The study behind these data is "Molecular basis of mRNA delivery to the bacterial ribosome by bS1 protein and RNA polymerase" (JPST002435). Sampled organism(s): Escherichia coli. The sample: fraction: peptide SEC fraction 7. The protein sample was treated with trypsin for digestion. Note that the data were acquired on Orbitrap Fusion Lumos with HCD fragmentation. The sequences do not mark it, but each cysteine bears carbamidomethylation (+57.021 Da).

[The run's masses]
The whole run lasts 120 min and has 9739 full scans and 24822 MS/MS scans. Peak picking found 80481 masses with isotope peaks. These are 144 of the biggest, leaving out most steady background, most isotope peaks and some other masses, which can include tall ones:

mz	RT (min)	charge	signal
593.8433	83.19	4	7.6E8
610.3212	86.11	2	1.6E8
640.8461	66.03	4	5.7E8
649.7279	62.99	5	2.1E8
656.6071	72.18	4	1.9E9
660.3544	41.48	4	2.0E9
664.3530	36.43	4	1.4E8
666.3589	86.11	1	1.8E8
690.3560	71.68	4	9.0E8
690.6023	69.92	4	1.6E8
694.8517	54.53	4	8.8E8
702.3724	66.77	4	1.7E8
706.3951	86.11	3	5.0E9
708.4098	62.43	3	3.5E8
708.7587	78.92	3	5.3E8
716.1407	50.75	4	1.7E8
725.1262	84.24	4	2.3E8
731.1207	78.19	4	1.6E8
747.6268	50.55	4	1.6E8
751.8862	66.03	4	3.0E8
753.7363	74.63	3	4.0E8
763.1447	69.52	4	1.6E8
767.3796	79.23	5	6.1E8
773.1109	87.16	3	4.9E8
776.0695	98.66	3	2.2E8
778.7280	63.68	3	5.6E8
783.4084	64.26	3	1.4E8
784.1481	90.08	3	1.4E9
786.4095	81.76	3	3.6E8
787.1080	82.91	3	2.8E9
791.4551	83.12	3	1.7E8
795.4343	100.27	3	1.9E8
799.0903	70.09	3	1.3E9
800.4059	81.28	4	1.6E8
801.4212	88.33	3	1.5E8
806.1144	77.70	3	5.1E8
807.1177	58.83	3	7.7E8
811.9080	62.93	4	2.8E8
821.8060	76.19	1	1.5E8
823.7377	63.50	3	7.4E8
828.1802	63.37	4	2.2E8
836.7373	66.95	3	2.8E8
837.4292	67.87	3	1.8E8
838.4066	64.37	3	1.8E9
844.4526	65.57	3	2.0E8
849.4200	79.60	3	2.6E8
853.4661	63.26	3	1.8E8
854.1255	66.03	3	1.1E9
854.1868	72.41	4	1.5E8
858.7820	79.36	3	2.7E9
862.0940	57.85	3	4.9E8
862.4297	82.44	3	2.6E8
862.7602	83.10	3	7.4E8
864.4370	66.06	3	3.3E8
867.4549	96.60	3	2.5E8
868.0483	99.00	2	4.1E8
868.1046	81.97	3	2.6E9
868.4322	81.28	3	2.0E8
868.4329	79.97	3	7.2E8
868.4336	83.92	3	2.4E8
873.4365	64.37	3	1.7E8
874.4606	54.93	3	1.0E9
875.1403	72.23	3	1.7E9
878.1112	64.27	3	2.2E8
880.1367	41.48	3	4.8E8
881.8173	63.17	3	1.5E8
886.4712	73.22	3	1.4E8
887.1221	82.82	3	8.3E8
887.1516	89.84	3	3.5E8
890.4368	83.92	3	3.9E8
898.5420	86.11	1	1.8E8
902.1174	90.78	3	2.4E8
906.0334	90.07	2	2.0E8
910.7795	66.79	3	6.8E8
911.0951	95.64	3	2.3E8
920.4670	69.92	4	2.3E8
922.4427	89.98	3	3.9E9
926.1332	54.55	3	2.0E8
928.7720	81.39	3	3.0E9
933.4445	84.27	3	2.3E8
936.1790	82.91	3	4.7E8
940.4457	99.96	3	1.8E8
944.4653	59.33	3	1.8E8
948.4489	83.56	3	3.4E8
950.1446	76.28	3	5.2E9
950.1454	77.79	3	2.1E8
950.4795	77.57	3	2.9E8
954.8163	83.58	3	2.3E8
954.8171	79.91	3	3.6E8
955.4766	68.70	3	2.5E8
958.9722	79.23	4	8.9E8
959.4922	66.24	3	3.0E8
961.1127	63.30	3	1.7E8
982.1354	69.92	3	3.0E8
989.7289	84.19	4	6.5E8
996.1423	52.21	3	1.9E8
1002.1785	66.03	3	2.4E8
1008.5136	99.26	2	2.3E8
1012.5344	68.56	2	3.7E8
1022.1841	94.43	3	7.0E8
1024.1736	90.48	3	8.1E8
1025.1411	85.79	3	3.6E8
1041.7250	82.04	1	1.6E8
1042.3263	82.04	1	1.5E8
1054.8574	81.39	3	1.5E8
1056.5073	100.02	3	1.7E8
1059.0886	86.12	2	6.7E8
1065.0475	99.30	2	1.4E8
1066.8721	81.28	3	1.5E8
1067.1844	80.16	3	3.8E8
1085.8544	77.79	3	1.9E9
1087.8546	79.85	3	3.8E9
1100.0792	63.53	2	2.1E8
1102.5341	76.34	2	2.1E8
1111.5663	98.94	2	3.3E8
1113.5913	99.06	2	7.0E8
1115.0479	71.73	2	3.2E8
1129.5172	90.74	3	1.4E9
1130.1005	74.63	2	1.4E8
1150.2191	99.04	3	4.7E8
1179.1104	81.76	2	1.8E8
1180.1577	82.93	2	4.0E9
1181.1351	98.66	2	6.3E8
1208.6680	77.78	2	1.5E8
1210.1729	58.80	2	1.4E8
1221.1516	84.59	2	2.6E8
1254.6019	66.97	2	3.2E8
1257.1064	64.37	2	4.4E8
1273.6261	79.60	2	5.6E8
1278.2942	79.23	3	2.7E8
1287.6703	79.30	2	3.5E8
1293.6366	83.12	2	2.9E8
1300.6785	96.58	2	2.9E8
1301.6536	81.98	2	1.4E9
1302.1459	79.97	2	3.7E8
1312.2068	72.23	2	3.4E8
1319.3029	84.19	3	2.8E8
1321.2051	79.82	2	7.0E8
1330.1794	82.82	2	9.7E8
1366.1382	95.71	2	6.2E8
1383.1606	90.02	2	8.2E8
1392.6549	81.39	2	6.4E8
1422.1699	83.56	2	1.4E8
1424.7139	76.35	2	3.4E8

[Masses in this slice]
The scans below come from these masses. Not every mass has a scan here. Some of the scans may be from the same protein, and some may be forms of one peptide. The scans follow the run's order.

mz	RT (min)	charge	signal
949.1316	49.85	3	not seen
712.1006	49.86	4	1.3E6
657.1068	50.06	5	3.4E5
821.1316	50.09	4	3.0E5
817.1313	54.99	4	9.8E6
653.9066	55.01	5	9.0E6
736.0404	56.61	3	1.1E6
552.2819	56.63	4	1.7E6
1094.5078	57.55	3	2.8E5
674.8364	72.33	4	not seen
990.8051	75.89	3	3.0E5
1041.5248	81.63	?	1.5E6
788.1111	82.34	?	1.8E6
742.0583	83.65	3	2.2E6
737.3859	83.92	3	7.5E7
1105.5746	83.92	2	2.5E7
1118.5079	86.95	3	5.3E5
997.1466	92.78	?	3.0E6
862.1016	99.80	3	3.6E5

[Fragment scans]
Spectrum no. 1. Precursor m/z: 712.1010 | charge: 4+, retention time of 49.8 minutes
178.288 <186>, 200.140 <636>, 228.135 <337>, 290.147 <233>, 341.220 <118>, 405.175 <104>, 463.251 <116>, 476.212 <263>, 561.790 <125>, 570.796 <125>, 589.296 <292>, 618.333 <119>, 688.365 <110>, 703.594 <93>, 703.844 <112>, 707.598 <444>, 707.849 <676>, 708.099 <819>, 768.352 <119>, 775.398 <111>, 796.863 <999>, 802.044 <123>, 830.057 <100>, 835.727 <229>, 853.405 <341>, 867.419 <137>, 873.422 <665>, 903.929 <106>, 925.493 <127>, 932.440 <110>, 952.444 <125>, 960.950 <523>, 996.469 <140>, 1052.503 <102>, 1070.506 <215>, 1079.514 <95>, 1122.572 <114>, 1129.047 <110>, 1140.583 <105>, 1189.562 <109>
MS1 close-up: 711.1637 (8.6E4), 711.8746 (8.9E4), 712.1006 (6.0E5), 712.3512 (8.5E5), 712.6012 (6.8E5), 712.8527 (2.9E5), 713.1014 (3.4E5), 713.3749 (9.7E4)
Candidates, best first: {"NLITHQFAGGTIGNTMHNYSVLADDR": "very strong"}
Protein: Guanosine-inosine kinase (gsk, P0AEW8)
Ion assignments: 200.140 -> a2, 228.135 -> b2, 290.147 -> y2, 341.220 -> b3, 405.175 -> y3, 463.251 -> b8²⁺, 476.212 -> y4, 561.790 -> b11-H2O²⁺, 570.796 -> b11²⁺, 589.296 -> y5, 618.333 -> b12-H2O²⁺, 688.365 -> y6, 707.598 -> precursor-H2O⁴⁺, 707.849 -> precursor-NH3⁴⁺, 708.099 -> precursor-NH3⁴⁺ iso1, 768.352 -> y13²⁺, 775.398 -> y7, 796.863 -> y14²⁺, 802.044 -> y22³⁺, 835.727 -> y23³⁺, 853.405 -> y15²⁺, 873.422 -> y24³⁺, 903.929 -> y16²⁺, 925.493 -> b8, 932.440 -> y17²⁺, 952.444 -> y18-NH3²⁺, 960.950 -> y18²⁺, 996.469 -> y19²⁺, 1052.503 -> y9, 1070.506 -> b20-H2O²⁺, 1079.514 -> b20²⁺, 1122.572 -> b11-H2O, 1129.047 -> b21²⁺, 1140.583 -> b11, 1189.562 -> y10

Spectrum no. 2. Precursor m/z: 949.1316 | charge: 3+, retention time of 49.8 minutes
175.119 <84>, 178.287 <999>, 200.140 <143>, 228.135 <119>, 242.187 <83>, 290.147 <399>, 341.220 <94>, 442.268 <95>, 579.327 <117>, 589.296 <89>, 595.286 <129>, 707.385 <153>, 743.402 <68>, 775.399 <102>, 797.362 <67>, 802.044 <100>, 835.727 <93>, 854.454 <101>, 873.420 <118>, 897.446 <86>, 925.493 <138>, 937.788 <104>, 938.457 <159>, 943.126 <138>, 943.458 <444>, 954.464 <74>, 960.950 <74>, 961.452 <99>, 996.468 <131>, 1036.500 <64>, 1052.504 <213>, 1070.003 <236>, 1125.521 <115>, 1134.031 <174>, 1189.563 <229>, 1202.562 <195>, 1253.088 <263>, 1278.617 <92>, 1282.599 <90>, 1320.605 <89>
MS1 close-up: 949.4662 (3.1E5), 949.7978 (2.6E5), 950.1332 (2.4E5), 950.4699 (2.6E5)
Same neutral mass as scan 1, at another charge and at about the same time. The peaks in common include that scan's y5, y7, y9, y10, y18²⁺, y19²⁺, y23³⁺ and y24³⁺.
Candidates, best first: {"NLITHQFAGGTIGNTMHNYSVLADDR": "very strong"}
Protein: Guanosine-inosine kinase (gsk, P0AEW8)
Ion assignments: 175.119 -> y1, 200.140 -> a2, 228.135 -> b2, 290.147 -> y2, 341.220 -> b3, 442.268 -> b4, 579.327 -> b5, 589.296 -> y5, 595.286 -> y10²⁺, 707.385 -> b6, 775.399 -> y7, 835.727 -> y23³⁺, 854.454 -> b7, 873.420 -> y24³⁺, 897.446 -> b17²⁺, 925.493 -> b8, 938.457 -> y8, 943.126 -> precursor-H2O³⁺, 943.458 -> precursor-NH3³⁺, 954.464 -> b18²⁺, 960.950 -> y18²⁺, 961.452 -> y18²⁺ iso1, 996.468 -> y19²⁺, 1052.504 -> y9, 1070.003 -> y20²⁺, 1125.521 -> y21-NH3²⁺, 1134.031 -> y21²⁺, 1189.563 -> y10, 1202.562 -> y22²⁺, 1253.088 -> y23²⁺, 1278.617 -> b24²⁺, 1320.605 -> y11

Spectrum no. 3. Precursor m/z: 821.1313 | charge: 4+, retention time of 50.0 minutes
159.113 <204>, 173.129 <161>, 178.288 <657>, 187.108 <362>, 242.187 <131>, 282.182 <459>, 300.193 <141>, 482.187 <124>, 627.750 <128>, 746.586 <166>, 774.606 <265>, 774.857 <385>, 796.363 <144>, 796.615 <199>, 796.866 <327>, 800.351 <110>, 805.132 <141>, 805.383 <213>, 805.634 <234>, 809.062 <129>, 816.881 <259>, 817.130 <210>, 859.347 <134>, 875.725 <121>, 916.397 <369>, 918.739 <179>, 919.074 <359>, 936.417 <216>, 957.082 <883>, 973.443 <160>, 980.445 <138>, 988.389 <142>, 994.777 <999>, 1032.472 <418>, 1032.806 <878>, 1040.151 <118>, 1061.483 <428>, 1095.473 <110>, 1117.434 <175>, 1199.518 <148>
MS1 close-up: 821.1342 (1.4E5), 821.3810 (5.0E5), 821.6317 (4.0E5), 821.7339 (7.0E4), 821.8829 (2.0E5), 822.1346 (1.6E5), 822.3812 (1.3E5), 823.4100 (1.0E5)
Candidates, best first: {"VSILDENIAHDDKPGLYFHEEYVDM(ox)CR": "very strong"}
Protein: Threonine--tRNA ligase (thrS, Q8XE27)
Ion assignments: 159.113 -> a2, 187.108 -> b2, 282.182 -> b3-H2O, 300.193 -> b3, 482.187 -> y3, 627.750 -> y9²⁺, 774.606 -> y25⁴⁺, 774.857 -> y25⁴⁺ iso1, 796.363 -> y26⁴⁺, 796.615 -> y26⁴⁺ iso1, 796.866 -> y26⁴⁺ iso2, 805.132 -> precursor-CH4SO⁴⁺, 805.383 -> precursor-CH4SO⁴⁺ iso1, 805.634 -> precursor-CH4SO⁴⁺ iso2, 816.881 -> precursor-NH3⁴⁺, 817.130 -> precursor-NH3⁴⁺ iso1, 859.347 -> y6, 875.725 -> y21³⁺, 916.397 -> y14²⁺, 918.739 -> y22³⁺, 919.074 -> y22³⁺ iso1, 957.082 -> y23³⁺, 980.445 -> y15²⁺, 988.389 -> y7, 994.777 -> y24³⁺, 1032.472 -> y25³⁺, 1032.806 -> y25³⁺ iso1, 1061.483 -> y26³⁺, 1095.473 -> y17²⁺, 1117.434 -> y8, 1199.518 -> y19²⁺

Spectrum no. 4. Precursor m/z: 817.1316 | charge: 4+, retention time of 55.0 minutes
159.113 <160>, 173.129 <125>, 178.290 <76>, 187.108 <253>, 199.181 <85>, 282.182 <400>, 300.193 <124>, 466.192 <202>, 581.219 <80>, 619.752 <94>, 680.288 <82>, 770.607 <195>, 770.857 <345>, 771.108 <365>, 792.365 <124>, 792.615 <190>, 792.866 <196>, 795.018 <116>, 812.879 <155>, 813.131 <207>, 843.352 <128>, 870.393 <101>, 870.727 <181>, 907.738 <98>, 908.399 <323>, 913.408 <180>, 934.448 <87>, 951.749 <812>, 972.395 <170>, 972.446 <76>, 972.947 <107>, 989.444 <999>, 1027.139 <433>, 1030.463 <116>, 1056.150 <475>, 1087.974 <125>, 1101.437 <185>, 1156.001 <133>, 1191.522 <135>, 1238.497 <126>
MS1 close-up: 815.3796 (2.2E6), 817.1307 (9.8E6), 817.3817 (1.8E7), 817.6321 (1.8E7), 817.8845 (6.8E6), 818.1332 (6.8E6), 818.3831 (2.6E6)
Relative to scan 3, this peptide measures about 16.00 Da lighter. Recurring here: scan 3's b2 and b3. Shifted by that mass, divided by the ion's charge: scan 3's y3 to 466.192, y6 to 843.352, y7 to 972.395, y8 to 1101.437, y9²⁺ to 619.752.
Candidates, best first: {"VSILDENIAHDDKPGLYFHEEYVDMCR": "very strong"}
Protein: Threonine--tRNA ligase (thrS, Q8XE27)
Ion assignments: 159.113 -> a2, 187.108 -> b2, 282.182 -> b3-H2O, 300.193 -> b3, 466.192 -> y3, 581.219 -> y4, 619.752 -> y9²⁺, 680.288 -> y5, 770.607 -> y25⁴⁺, 770.857 -> y25⁴⁺ iso1, 771.108 -> y25⁴⁺ iso2, 792.365 -> y26⁴⁺, 792.615 -> y26⁴⁺ iso1, 792.866 -> y26⁴⁺ iso2, 812.879 -> precursor-NH3⁴⁺, 813.131 -> precursor-NH3⁴⁺ iso1, 843.352 -> y6, 870.393 -> y21³⁺, 870.727 -> y21³⁺ iso1, 908.399 -> y14²⁺, 913.408 -> y22³⁺, 951.749 -> y23³⁺, 972.395 -> y7, 972.446 -> y15²⁺, 972.947 -> y15²⁺ iso1, 989.444 -> y24³⁺, 1027.139 -> y25³⁺, 1056.150 -> y26³⁺, 1101.437 -> y8, 1156.001 -> y18²⁺, 1191.522 -> y19²⁺, 1238.497 -> y9

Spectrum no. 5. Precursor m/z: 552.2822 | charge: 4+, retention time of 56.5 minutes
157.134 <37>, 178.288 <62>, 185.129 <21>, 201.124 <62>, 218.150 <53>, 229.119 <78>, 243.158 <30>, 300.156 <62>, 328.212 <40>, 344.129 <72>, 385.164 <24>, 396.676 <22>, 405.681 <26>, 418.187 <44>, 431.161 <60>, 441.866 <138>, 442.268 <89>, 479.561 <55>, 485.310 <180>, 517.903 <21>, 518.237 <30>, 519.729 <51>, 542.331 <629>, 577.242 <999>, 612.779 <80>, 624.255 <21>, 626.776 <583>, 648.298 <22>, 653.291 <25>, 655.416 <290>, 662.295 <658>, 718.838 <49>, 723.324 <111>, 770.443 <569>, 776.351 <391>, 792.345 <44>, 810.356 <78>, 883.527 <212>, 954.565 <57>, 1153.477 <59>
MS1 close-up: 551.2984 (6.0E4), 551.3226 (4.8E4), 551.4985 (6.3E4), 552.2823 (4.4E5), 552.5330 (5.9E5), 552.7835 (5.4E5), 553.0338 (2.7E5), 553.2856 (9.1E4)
Candidates, best first: {"HYDHAVSPMDVALDIGPGLAK": "very strong"}
Protein: Threonine--tRNA ligase (thrS, Q8XE27)
Ion assignments: 157.134 -> int(AL-CO), 185.129 -> int(AL), 201.124 -> y2-NH3, 218.150 -> y2, 229.119 -> int(LD), 243.158 -> y5²⁺, 300.156 -> int(ALD), 328.212 -> y7²⁺, 344.129 -> int(PMD), 385.164 -> b10³⁺, 396.676 -> b7-H2O²⁺, 405.681 -> b7²⁺, 418.187 -> b11³⁺, 431.161 -> int(SPMD), 441.866 -> b12³⁺, 442.268 -> y9²⁺, 479.561 -> b13³⁺, 485.310 -> y5, 517.903 -> b14³⁺, 518.237 -> b14³⁺ iso1, 519.729 -> b9²⁺, 542.331 -> y6, 577.242 -> b10²⁺, 624.255 -> b5, 626.776 -> b11²⁺, 653.291 -> b12-H2O²⁺, 655.416 -> y7, 662.295 -> b12²⁺, 718.838 -> b13²⁺, 723.324 -> b6, 770.443 -> y8, 776.351 -> b14²⁺, 792.345 -> b7-H2O, 810.356 -> b7, 883.527 -> y9, 954.565 -> y10, 1153.477 -> b10

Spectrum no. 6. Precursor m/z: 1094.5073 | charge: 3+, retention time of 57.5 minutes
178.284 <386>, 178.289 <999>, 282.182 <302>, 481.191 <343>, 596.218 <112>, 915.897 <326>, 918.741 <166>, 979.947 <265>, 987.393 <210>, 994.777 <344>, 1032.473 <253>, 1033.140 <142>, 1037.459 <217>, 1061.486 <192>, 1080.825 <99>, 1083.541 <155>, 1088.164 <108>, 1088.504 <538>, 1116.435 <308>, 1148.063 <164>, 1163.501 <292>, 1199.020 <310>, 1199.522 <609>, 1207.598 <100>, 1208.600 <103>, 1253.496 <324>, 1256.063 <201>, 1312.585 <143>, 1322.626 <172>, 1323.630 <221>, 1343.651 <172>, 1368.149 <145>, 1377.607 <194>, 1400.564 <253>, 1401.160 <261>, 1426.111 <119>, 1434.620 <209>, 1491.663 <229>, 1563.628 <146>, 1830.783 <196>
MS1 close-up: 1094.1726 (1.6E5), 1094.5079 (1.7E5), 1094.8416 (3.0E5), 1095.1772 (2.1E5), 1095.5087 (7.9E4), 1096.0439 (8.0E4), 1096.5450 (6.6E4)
Same neutral mass as scan 3, in a different charge state, but 8 min later. The peaks in common include that scan's y19²⁺, y24³⁺, y25³⁺ and y26³⁺.
Candidates, best first: {"VSILDENIAHDDKPGLYFHEEYVDM(ox)CR": "weak"}
Protein: Threonine--tRNA ligase (thrS, Q8XE27), if the peptide is right
Ion assignments: 282.182 -> b3-H2O, 994.777 -> y24³⁺, 1032.473 -> y25³⁺, 1061.486 -> y26³⁺, 1088.504 -> precursor-H2O³⁺, 1199.522 -> y19²⁺, 1207.598 -> b11, 1208.600 -> b11 iso1, 1256.063 -> y20²⁺, 1322.626 -> b12, 1323.630 -> b12 iso1, 1377.607 -> y22²⁺, 1426.111 -> y23-H2O²⁺, 1491.663 -> y24²⁺

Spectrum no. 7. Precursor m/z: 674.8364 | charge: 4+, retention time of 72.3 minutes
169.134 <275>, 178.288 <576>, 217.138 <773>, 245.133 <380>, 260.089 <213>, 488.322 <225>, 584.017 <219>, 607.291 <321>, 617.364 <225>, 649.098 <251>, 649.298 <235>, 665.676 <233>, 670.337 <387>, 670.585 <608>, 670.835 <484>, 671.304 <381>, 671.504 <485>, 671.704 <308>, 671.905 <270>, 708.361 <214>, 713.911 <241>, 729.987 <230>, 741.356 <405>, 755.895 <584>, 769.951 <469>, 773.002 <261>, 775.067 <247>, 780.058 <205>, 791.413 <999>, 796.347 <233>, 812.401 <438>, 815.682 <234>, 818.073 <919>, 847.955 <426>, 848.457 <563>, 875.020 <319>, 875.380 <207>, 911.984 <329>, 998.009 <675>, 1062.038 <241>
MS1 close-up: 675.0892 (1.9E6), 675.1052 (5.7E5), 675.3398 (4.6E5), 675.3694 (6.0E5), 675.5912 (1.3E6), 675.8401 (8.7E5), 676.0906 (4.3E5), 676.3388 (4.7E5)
Candidates, best first: {"IMNTNGAGDGALAALLHDITANSYHR": "strong"}
Protein: Guanosine-inosine kinase (gsk, P0AEW8)
Ion assignments: 217.138 -> a2, 245.133 -> b2, 607.291 -> y10²⁺, 665.676 -> y19³⁺, 670.337 -> precursor-H2O⁴⁺, 670.585 -> precursor-NH3⁴⁺, 670.835 -> precursor-NH3⁴⁺ iso1, 708.361 -> y21³⁺, 755.895 -> y13²⁺, 780.058 -> y23³⁺, 791.413 -> y14²⁺, 818.073 -> y24³⁺, 847.955 -> y15²⁺, 848.457 -> y15²⁺ iso1, 911.984 -> y17²⁺, 998.009 -> y19²⁺, 1062.038 -> y21²⁺

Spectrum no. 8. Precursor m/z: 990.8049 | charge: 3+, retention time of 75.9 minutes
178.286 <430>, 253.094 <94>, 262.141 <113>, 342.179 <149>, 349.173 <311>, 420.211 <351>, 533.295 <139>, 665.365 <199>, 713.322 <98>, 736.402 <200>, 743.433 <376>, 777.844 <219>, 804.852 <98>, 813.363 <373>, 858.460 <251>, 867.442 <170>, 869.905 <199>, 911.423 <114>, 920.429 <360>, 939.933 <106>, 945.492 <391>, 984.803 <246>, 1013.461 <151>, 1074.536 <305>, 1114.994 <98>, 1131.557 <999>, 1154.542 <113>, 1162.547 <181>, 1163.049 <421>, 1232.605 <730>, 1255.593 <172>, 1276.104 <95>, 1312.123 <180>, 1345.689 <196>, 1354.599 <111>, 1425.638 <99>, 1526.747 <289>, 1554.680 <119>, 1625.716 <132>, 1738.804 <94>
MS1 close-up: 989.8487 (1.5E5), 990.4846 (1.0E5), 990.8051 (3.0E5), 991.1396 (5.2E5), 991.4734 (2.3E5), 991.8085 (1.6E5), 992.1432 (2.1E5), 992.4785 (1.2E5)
Candidates, best first: {"DHVSILAMNEDEAEALTGESDPLLASDK": "very strong"}
Protein: Guanosine-inosine kinase (gsk, P0AEW8)
Ion assignments: 253.094 -> b2, 262.141 -> y2, 349.173 -> y3, 420.211 -> y4, 533.295 -> y5, 665.365 -> b6, 713.322 -> b13²⁺, 736.402 -> b7, 743.433 -> y7, 777.844 -> b14²⁺, 804.852 -> b15-NH3²⁺, 813.363 -> b15²⁺, 858.460 -> y8, 867.442 -> b8, 869.905 -> b16²⁺, 911.423 -> b17-H2O²⁺, 920.429 -> b17²⁺, 939.933 -> b18-H2O²⁺, 945.492 -> y9, 984.803 -> precursor-H2O³⁺, 1013.461 -> b19²⁺, 1074.536 -> y10, 1131.557 -> y11, 1232.605 -> y12, 1276.104 -> b24²⁺, 1345.689 -> y13, 1354.599 -> b12, 1425.638 -> b13, 1554.680 -> b14, 1625.716 -> b15, 1738.804 -> b16

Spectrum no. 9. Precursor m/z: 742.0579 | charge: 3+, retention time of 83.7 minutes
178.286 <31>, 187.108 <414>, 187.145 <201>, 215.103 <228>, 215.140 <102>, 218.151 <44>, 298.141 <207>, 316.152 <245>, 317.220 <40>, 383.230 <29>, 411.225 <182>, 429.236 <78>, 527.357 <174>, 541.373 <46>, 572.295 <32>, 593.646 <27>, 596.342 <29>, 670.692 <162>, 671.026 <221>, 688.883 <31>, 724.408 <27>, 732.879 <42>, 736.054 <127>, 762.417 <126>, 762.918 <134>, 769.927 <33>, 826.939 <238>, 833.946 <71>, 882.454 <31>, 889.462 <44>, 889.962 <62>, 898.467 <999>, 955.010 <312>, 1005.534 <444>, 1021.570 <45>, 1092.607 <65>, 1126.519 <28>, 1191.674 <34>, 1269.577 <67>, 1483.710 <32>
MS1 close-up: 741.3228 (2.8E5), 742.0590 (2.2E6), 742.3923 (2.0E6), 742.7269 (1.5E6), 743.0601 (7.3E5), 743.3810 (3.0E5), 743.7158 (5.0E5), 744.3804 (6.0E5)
Candidates, best first: {"DVTIE(me)EFNAVAHELDPIVAK": "moderate", "DVTIEE(me)FNAVAHELDPIVAK": "very weak"}
The doubt is over which residue is modified.
Protein: Galactokinase (galK, P0A6T4)
Ion assignments (top candidate): 187.108 -> a2, 187.145 -> int(TI-CO), 215.103 -> b2, 215.140 -> int(TI), 218.151 -> y2, 298.141 -> b3-H2O, 316.152 -> b3, 317.220 -> y3, 411.225 -> b4-H2O, 429.236 -> b4, 527.357 -> y5, 572.295 -> b5, 596.342 -> y11²⁺, 670.692 -> y18³⁺, 671.026 -> y18³⁺ iso1, 688.883 -> y13²⁺, 736.054 -> precursor-H2O³⁺, 762.417 -> y14²⁺, 762.918 -> y14²⁺ iso1, 826.939 -> y15²⁺, 889.462 -> y16-H2O²⁺, 889.962 -> y16-NH3²⁺, 898.467 -> y16²⁺, 955.010 -> y17²⁺, 1005.534 -> y18²⁺, 1021.570 -> y9, 1092.607 -> y10, 1191.674 -> y11

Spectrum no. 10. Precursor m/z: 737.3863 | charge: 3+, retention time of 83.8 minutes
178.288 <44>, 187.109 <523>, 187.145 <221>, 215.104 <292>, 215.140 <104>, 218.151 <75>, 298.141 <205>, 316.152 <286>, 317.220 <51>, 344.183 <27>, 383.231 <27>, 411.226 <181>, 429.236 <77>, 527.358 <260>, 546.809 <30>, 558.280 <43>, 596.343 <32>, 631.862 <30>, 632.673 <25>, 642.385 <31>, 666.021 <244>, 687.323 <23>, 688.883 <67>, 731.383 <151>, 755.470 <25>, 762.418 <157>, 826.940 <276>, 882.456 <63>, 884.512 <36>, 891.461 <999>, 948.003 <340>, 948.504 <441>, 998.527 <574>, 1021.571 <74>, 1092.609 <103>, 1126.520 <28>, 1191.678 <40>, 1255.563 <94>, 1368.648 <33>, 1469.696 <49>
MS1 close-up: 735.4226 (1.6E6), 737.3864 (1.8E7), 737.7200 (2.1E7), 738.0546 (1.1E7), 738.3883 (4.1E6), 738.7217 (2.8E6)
Candidates, best first: {"DVTIEEFNAVAHELDPIVAK": "very strong"}
Protein: Galactokinase (galK, P0A6T4)
Ion assignments: 187.109 -> a2, 187.145 -> int(TI-CO), 215.104 -> b2, 215.140 -> int(TI), 218.151 -> y2, 298.141 -> b3-H2O, 316.152 -> b3, 317.220 -> y3, 344.183 -> int(TIE), 411.226 -> b4-H2O, 429.236 -> b4, 527.358 -> y5, 546.809 -> y10²⁺, 558.280 -> b5, 596.343 -> y11²⁺, 631.862 -> y12²⁺, 642.385 -> y6, 666.021 -> y18³⁺, 687.323 -> b6, 688.883 -> y13²⁺, 731.383 -> precursor-H2O³⁺, 755.470 -> y7, 762.418 -> y14²⁺, 826.940 -> y15²⁺, 882.456 -> y16-H2O²⁺, 884.512 -> y8, 891.461 -> y16²⁺, 948.003 -> y17²⁺, 948.504 -> y17²⁺ iso1, 998.527 -> y18²⁺, 1021.571 -> y9, 1092.609 -> y10, 1191.678 -> y11

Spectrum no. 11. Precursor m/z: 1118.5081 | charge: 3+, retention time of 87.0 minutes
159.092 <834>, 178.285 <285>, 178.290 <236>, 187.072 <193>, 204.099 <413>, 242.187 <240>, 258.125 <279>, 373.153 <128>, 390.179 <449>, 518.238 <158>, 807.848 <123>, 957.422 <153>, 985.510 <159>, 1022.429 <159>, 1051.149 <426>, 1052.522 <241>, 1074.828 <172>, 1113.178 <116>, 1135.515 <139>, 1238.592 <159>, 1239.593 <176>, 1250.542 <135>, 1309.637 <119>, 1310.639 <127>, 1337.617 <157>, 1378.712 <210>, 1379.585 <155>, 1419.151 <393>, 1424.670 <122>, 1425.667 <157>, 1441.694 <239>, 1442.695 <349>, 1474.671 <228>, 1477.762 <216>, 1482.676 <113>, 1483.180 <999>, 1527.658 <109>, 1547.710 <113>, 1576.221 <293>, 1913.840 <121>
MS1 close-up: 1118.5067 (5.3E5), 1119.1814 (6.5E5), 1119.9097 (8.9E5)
Candidates, best first: {"VMAADYENQLDEFSLDAPIVAHENYQWAN": "strong"}
Protein: Galactokinase (galK, P0A6T4)
Ion assignments: 159.092 -> immonium W, 187.072 -> y2-NH3, 204.099 -> y2, 373.153 -> y3-NH3, 390.179 -> y3, 518.238 -> y4, 1022.429 -> b9, 1135.515 -> b10, 1250.542 -> b11, 1379.585 -> b12, 1424.670 -> y12-NH3, 1425.667 -> y12-NH3 iso1, 1441.694 -> y12, 1442.695 -> y12 iso1, 1482.676 -> b26²⁺

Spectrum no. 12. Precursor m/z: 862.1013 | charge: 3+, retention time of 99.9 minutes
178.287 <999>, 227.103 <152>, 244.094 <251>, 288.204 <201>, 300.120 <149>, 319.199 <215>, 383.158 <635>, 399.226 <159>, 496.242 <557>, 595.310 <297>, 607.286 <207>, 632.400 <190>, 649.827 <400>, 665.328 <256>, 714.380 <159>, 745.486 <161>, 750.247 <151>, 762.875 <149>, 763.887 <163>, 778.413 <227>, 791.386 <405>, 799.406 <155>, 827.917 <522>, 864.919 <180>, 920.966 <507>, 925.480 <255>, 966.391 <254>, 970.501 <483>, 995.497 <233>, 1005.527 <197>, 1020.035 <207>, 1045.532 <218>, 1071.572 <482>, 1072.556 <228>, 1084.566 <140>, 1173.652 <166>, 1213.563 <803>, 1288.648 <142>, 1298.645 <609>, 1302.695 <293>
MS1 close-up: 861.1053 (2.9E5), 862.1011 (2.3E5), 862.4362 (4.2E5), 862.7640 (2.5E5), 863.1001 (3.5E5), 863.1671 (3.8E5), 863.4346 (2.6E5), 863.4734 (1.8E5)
Candidates, best first: {"VN(-nh3)GELVDACDLIENDAQLSIITAK": "very weak"}
Protein: Threonine--tRNA ligase (thrS, Q8XE27), if the peptide is right
Ion assignments: 319.199 -> y3, 383.158 -> b4, 399.226 -> int(GELV), 496.242 -> b5, 595.310 -> b6, 632.400 -> y6, 745.486 -> y7, 995.497 -> y18²⁺, 1173.652 -> y11, 1302.695 -> y12

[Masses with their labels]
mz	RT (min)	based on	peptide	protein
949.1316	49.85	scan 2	NLITHQFAGGTIGNTMHNYSVLADDR	gsk
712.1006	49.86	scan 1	NLITHQFAGGTIGNTMHNYSVLADDR	gsk
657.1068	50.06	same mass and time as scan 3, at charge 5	VSILDENIAHDDKPGLYFHEEYVDM(ox)CR	thrS
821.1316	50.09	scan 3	VSILDENIAHDDKPGLYFHEEYVDM(ox)CR	thrS
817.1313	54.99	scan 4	VSILDENIAHDDKPGLYFHEEYVDMCR	thrS
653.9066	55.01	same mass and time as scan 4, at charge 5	VSILDENIAHDDKPGLYFHEEYVDMCR	thrS
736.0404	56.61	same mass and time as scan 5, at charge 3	HYDHAVSPMDVALDIGPGLAK	thrS
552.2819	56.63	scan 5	HYDHAVSPMDVALDIGPGLAK	thrS
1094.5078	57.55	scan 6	VSILDENIAHDDKPGLYFHEEYVDM(ox)CR (uncertain)	thrS, if the peptide is right
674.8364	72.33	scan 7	IMNTNGAGDGALAALLHDITANSYHR	gsk
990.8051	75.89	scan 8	DHVSILAMNEDEAEALTGESDPLLASDK	gsk
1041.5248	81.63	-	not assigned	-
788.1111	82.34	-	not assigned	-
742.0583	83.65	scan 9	DVTIE(me)EFNAVAHELDPIVAK (site uncertain)	galK
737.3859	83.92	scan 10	DVTIEEFNAVAHELDPIVAK	galK
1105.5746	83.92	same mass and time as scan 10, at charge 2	DVTIEEFNAVAHELDPIVAK	galK
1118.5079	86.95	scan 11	VMAADYENQLDEFSLDAPIVAHENYQWAN	galK
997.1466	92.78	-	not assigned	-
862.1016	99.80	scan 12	VN(-nh3)GELVDACDLIENDAQLSIITAK (only a guess)	thrS, if the peptide is right

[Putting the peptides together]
- Scans 1, 2, 7 and 8: 3 peptides of Guanosine-inosine kinase (gsk, P0AEW8). These scans cover residues 84-109, 246-273 and 350-375 of its 434 residues.
- Scans 3, 4 and 5: 2 peptides of Threonine--tRNA ligase (thrS, Q8XE27). These scans cover residues 13-33 and 157-183 of its 642 residues. Scans 6 and 12 may belong here too.
- Scans 9, 10 and 11: 2 peptides of Galactokinase (galK, P0A6T4). These scans cover residues 66-94 and 244-263 of its 382 residues.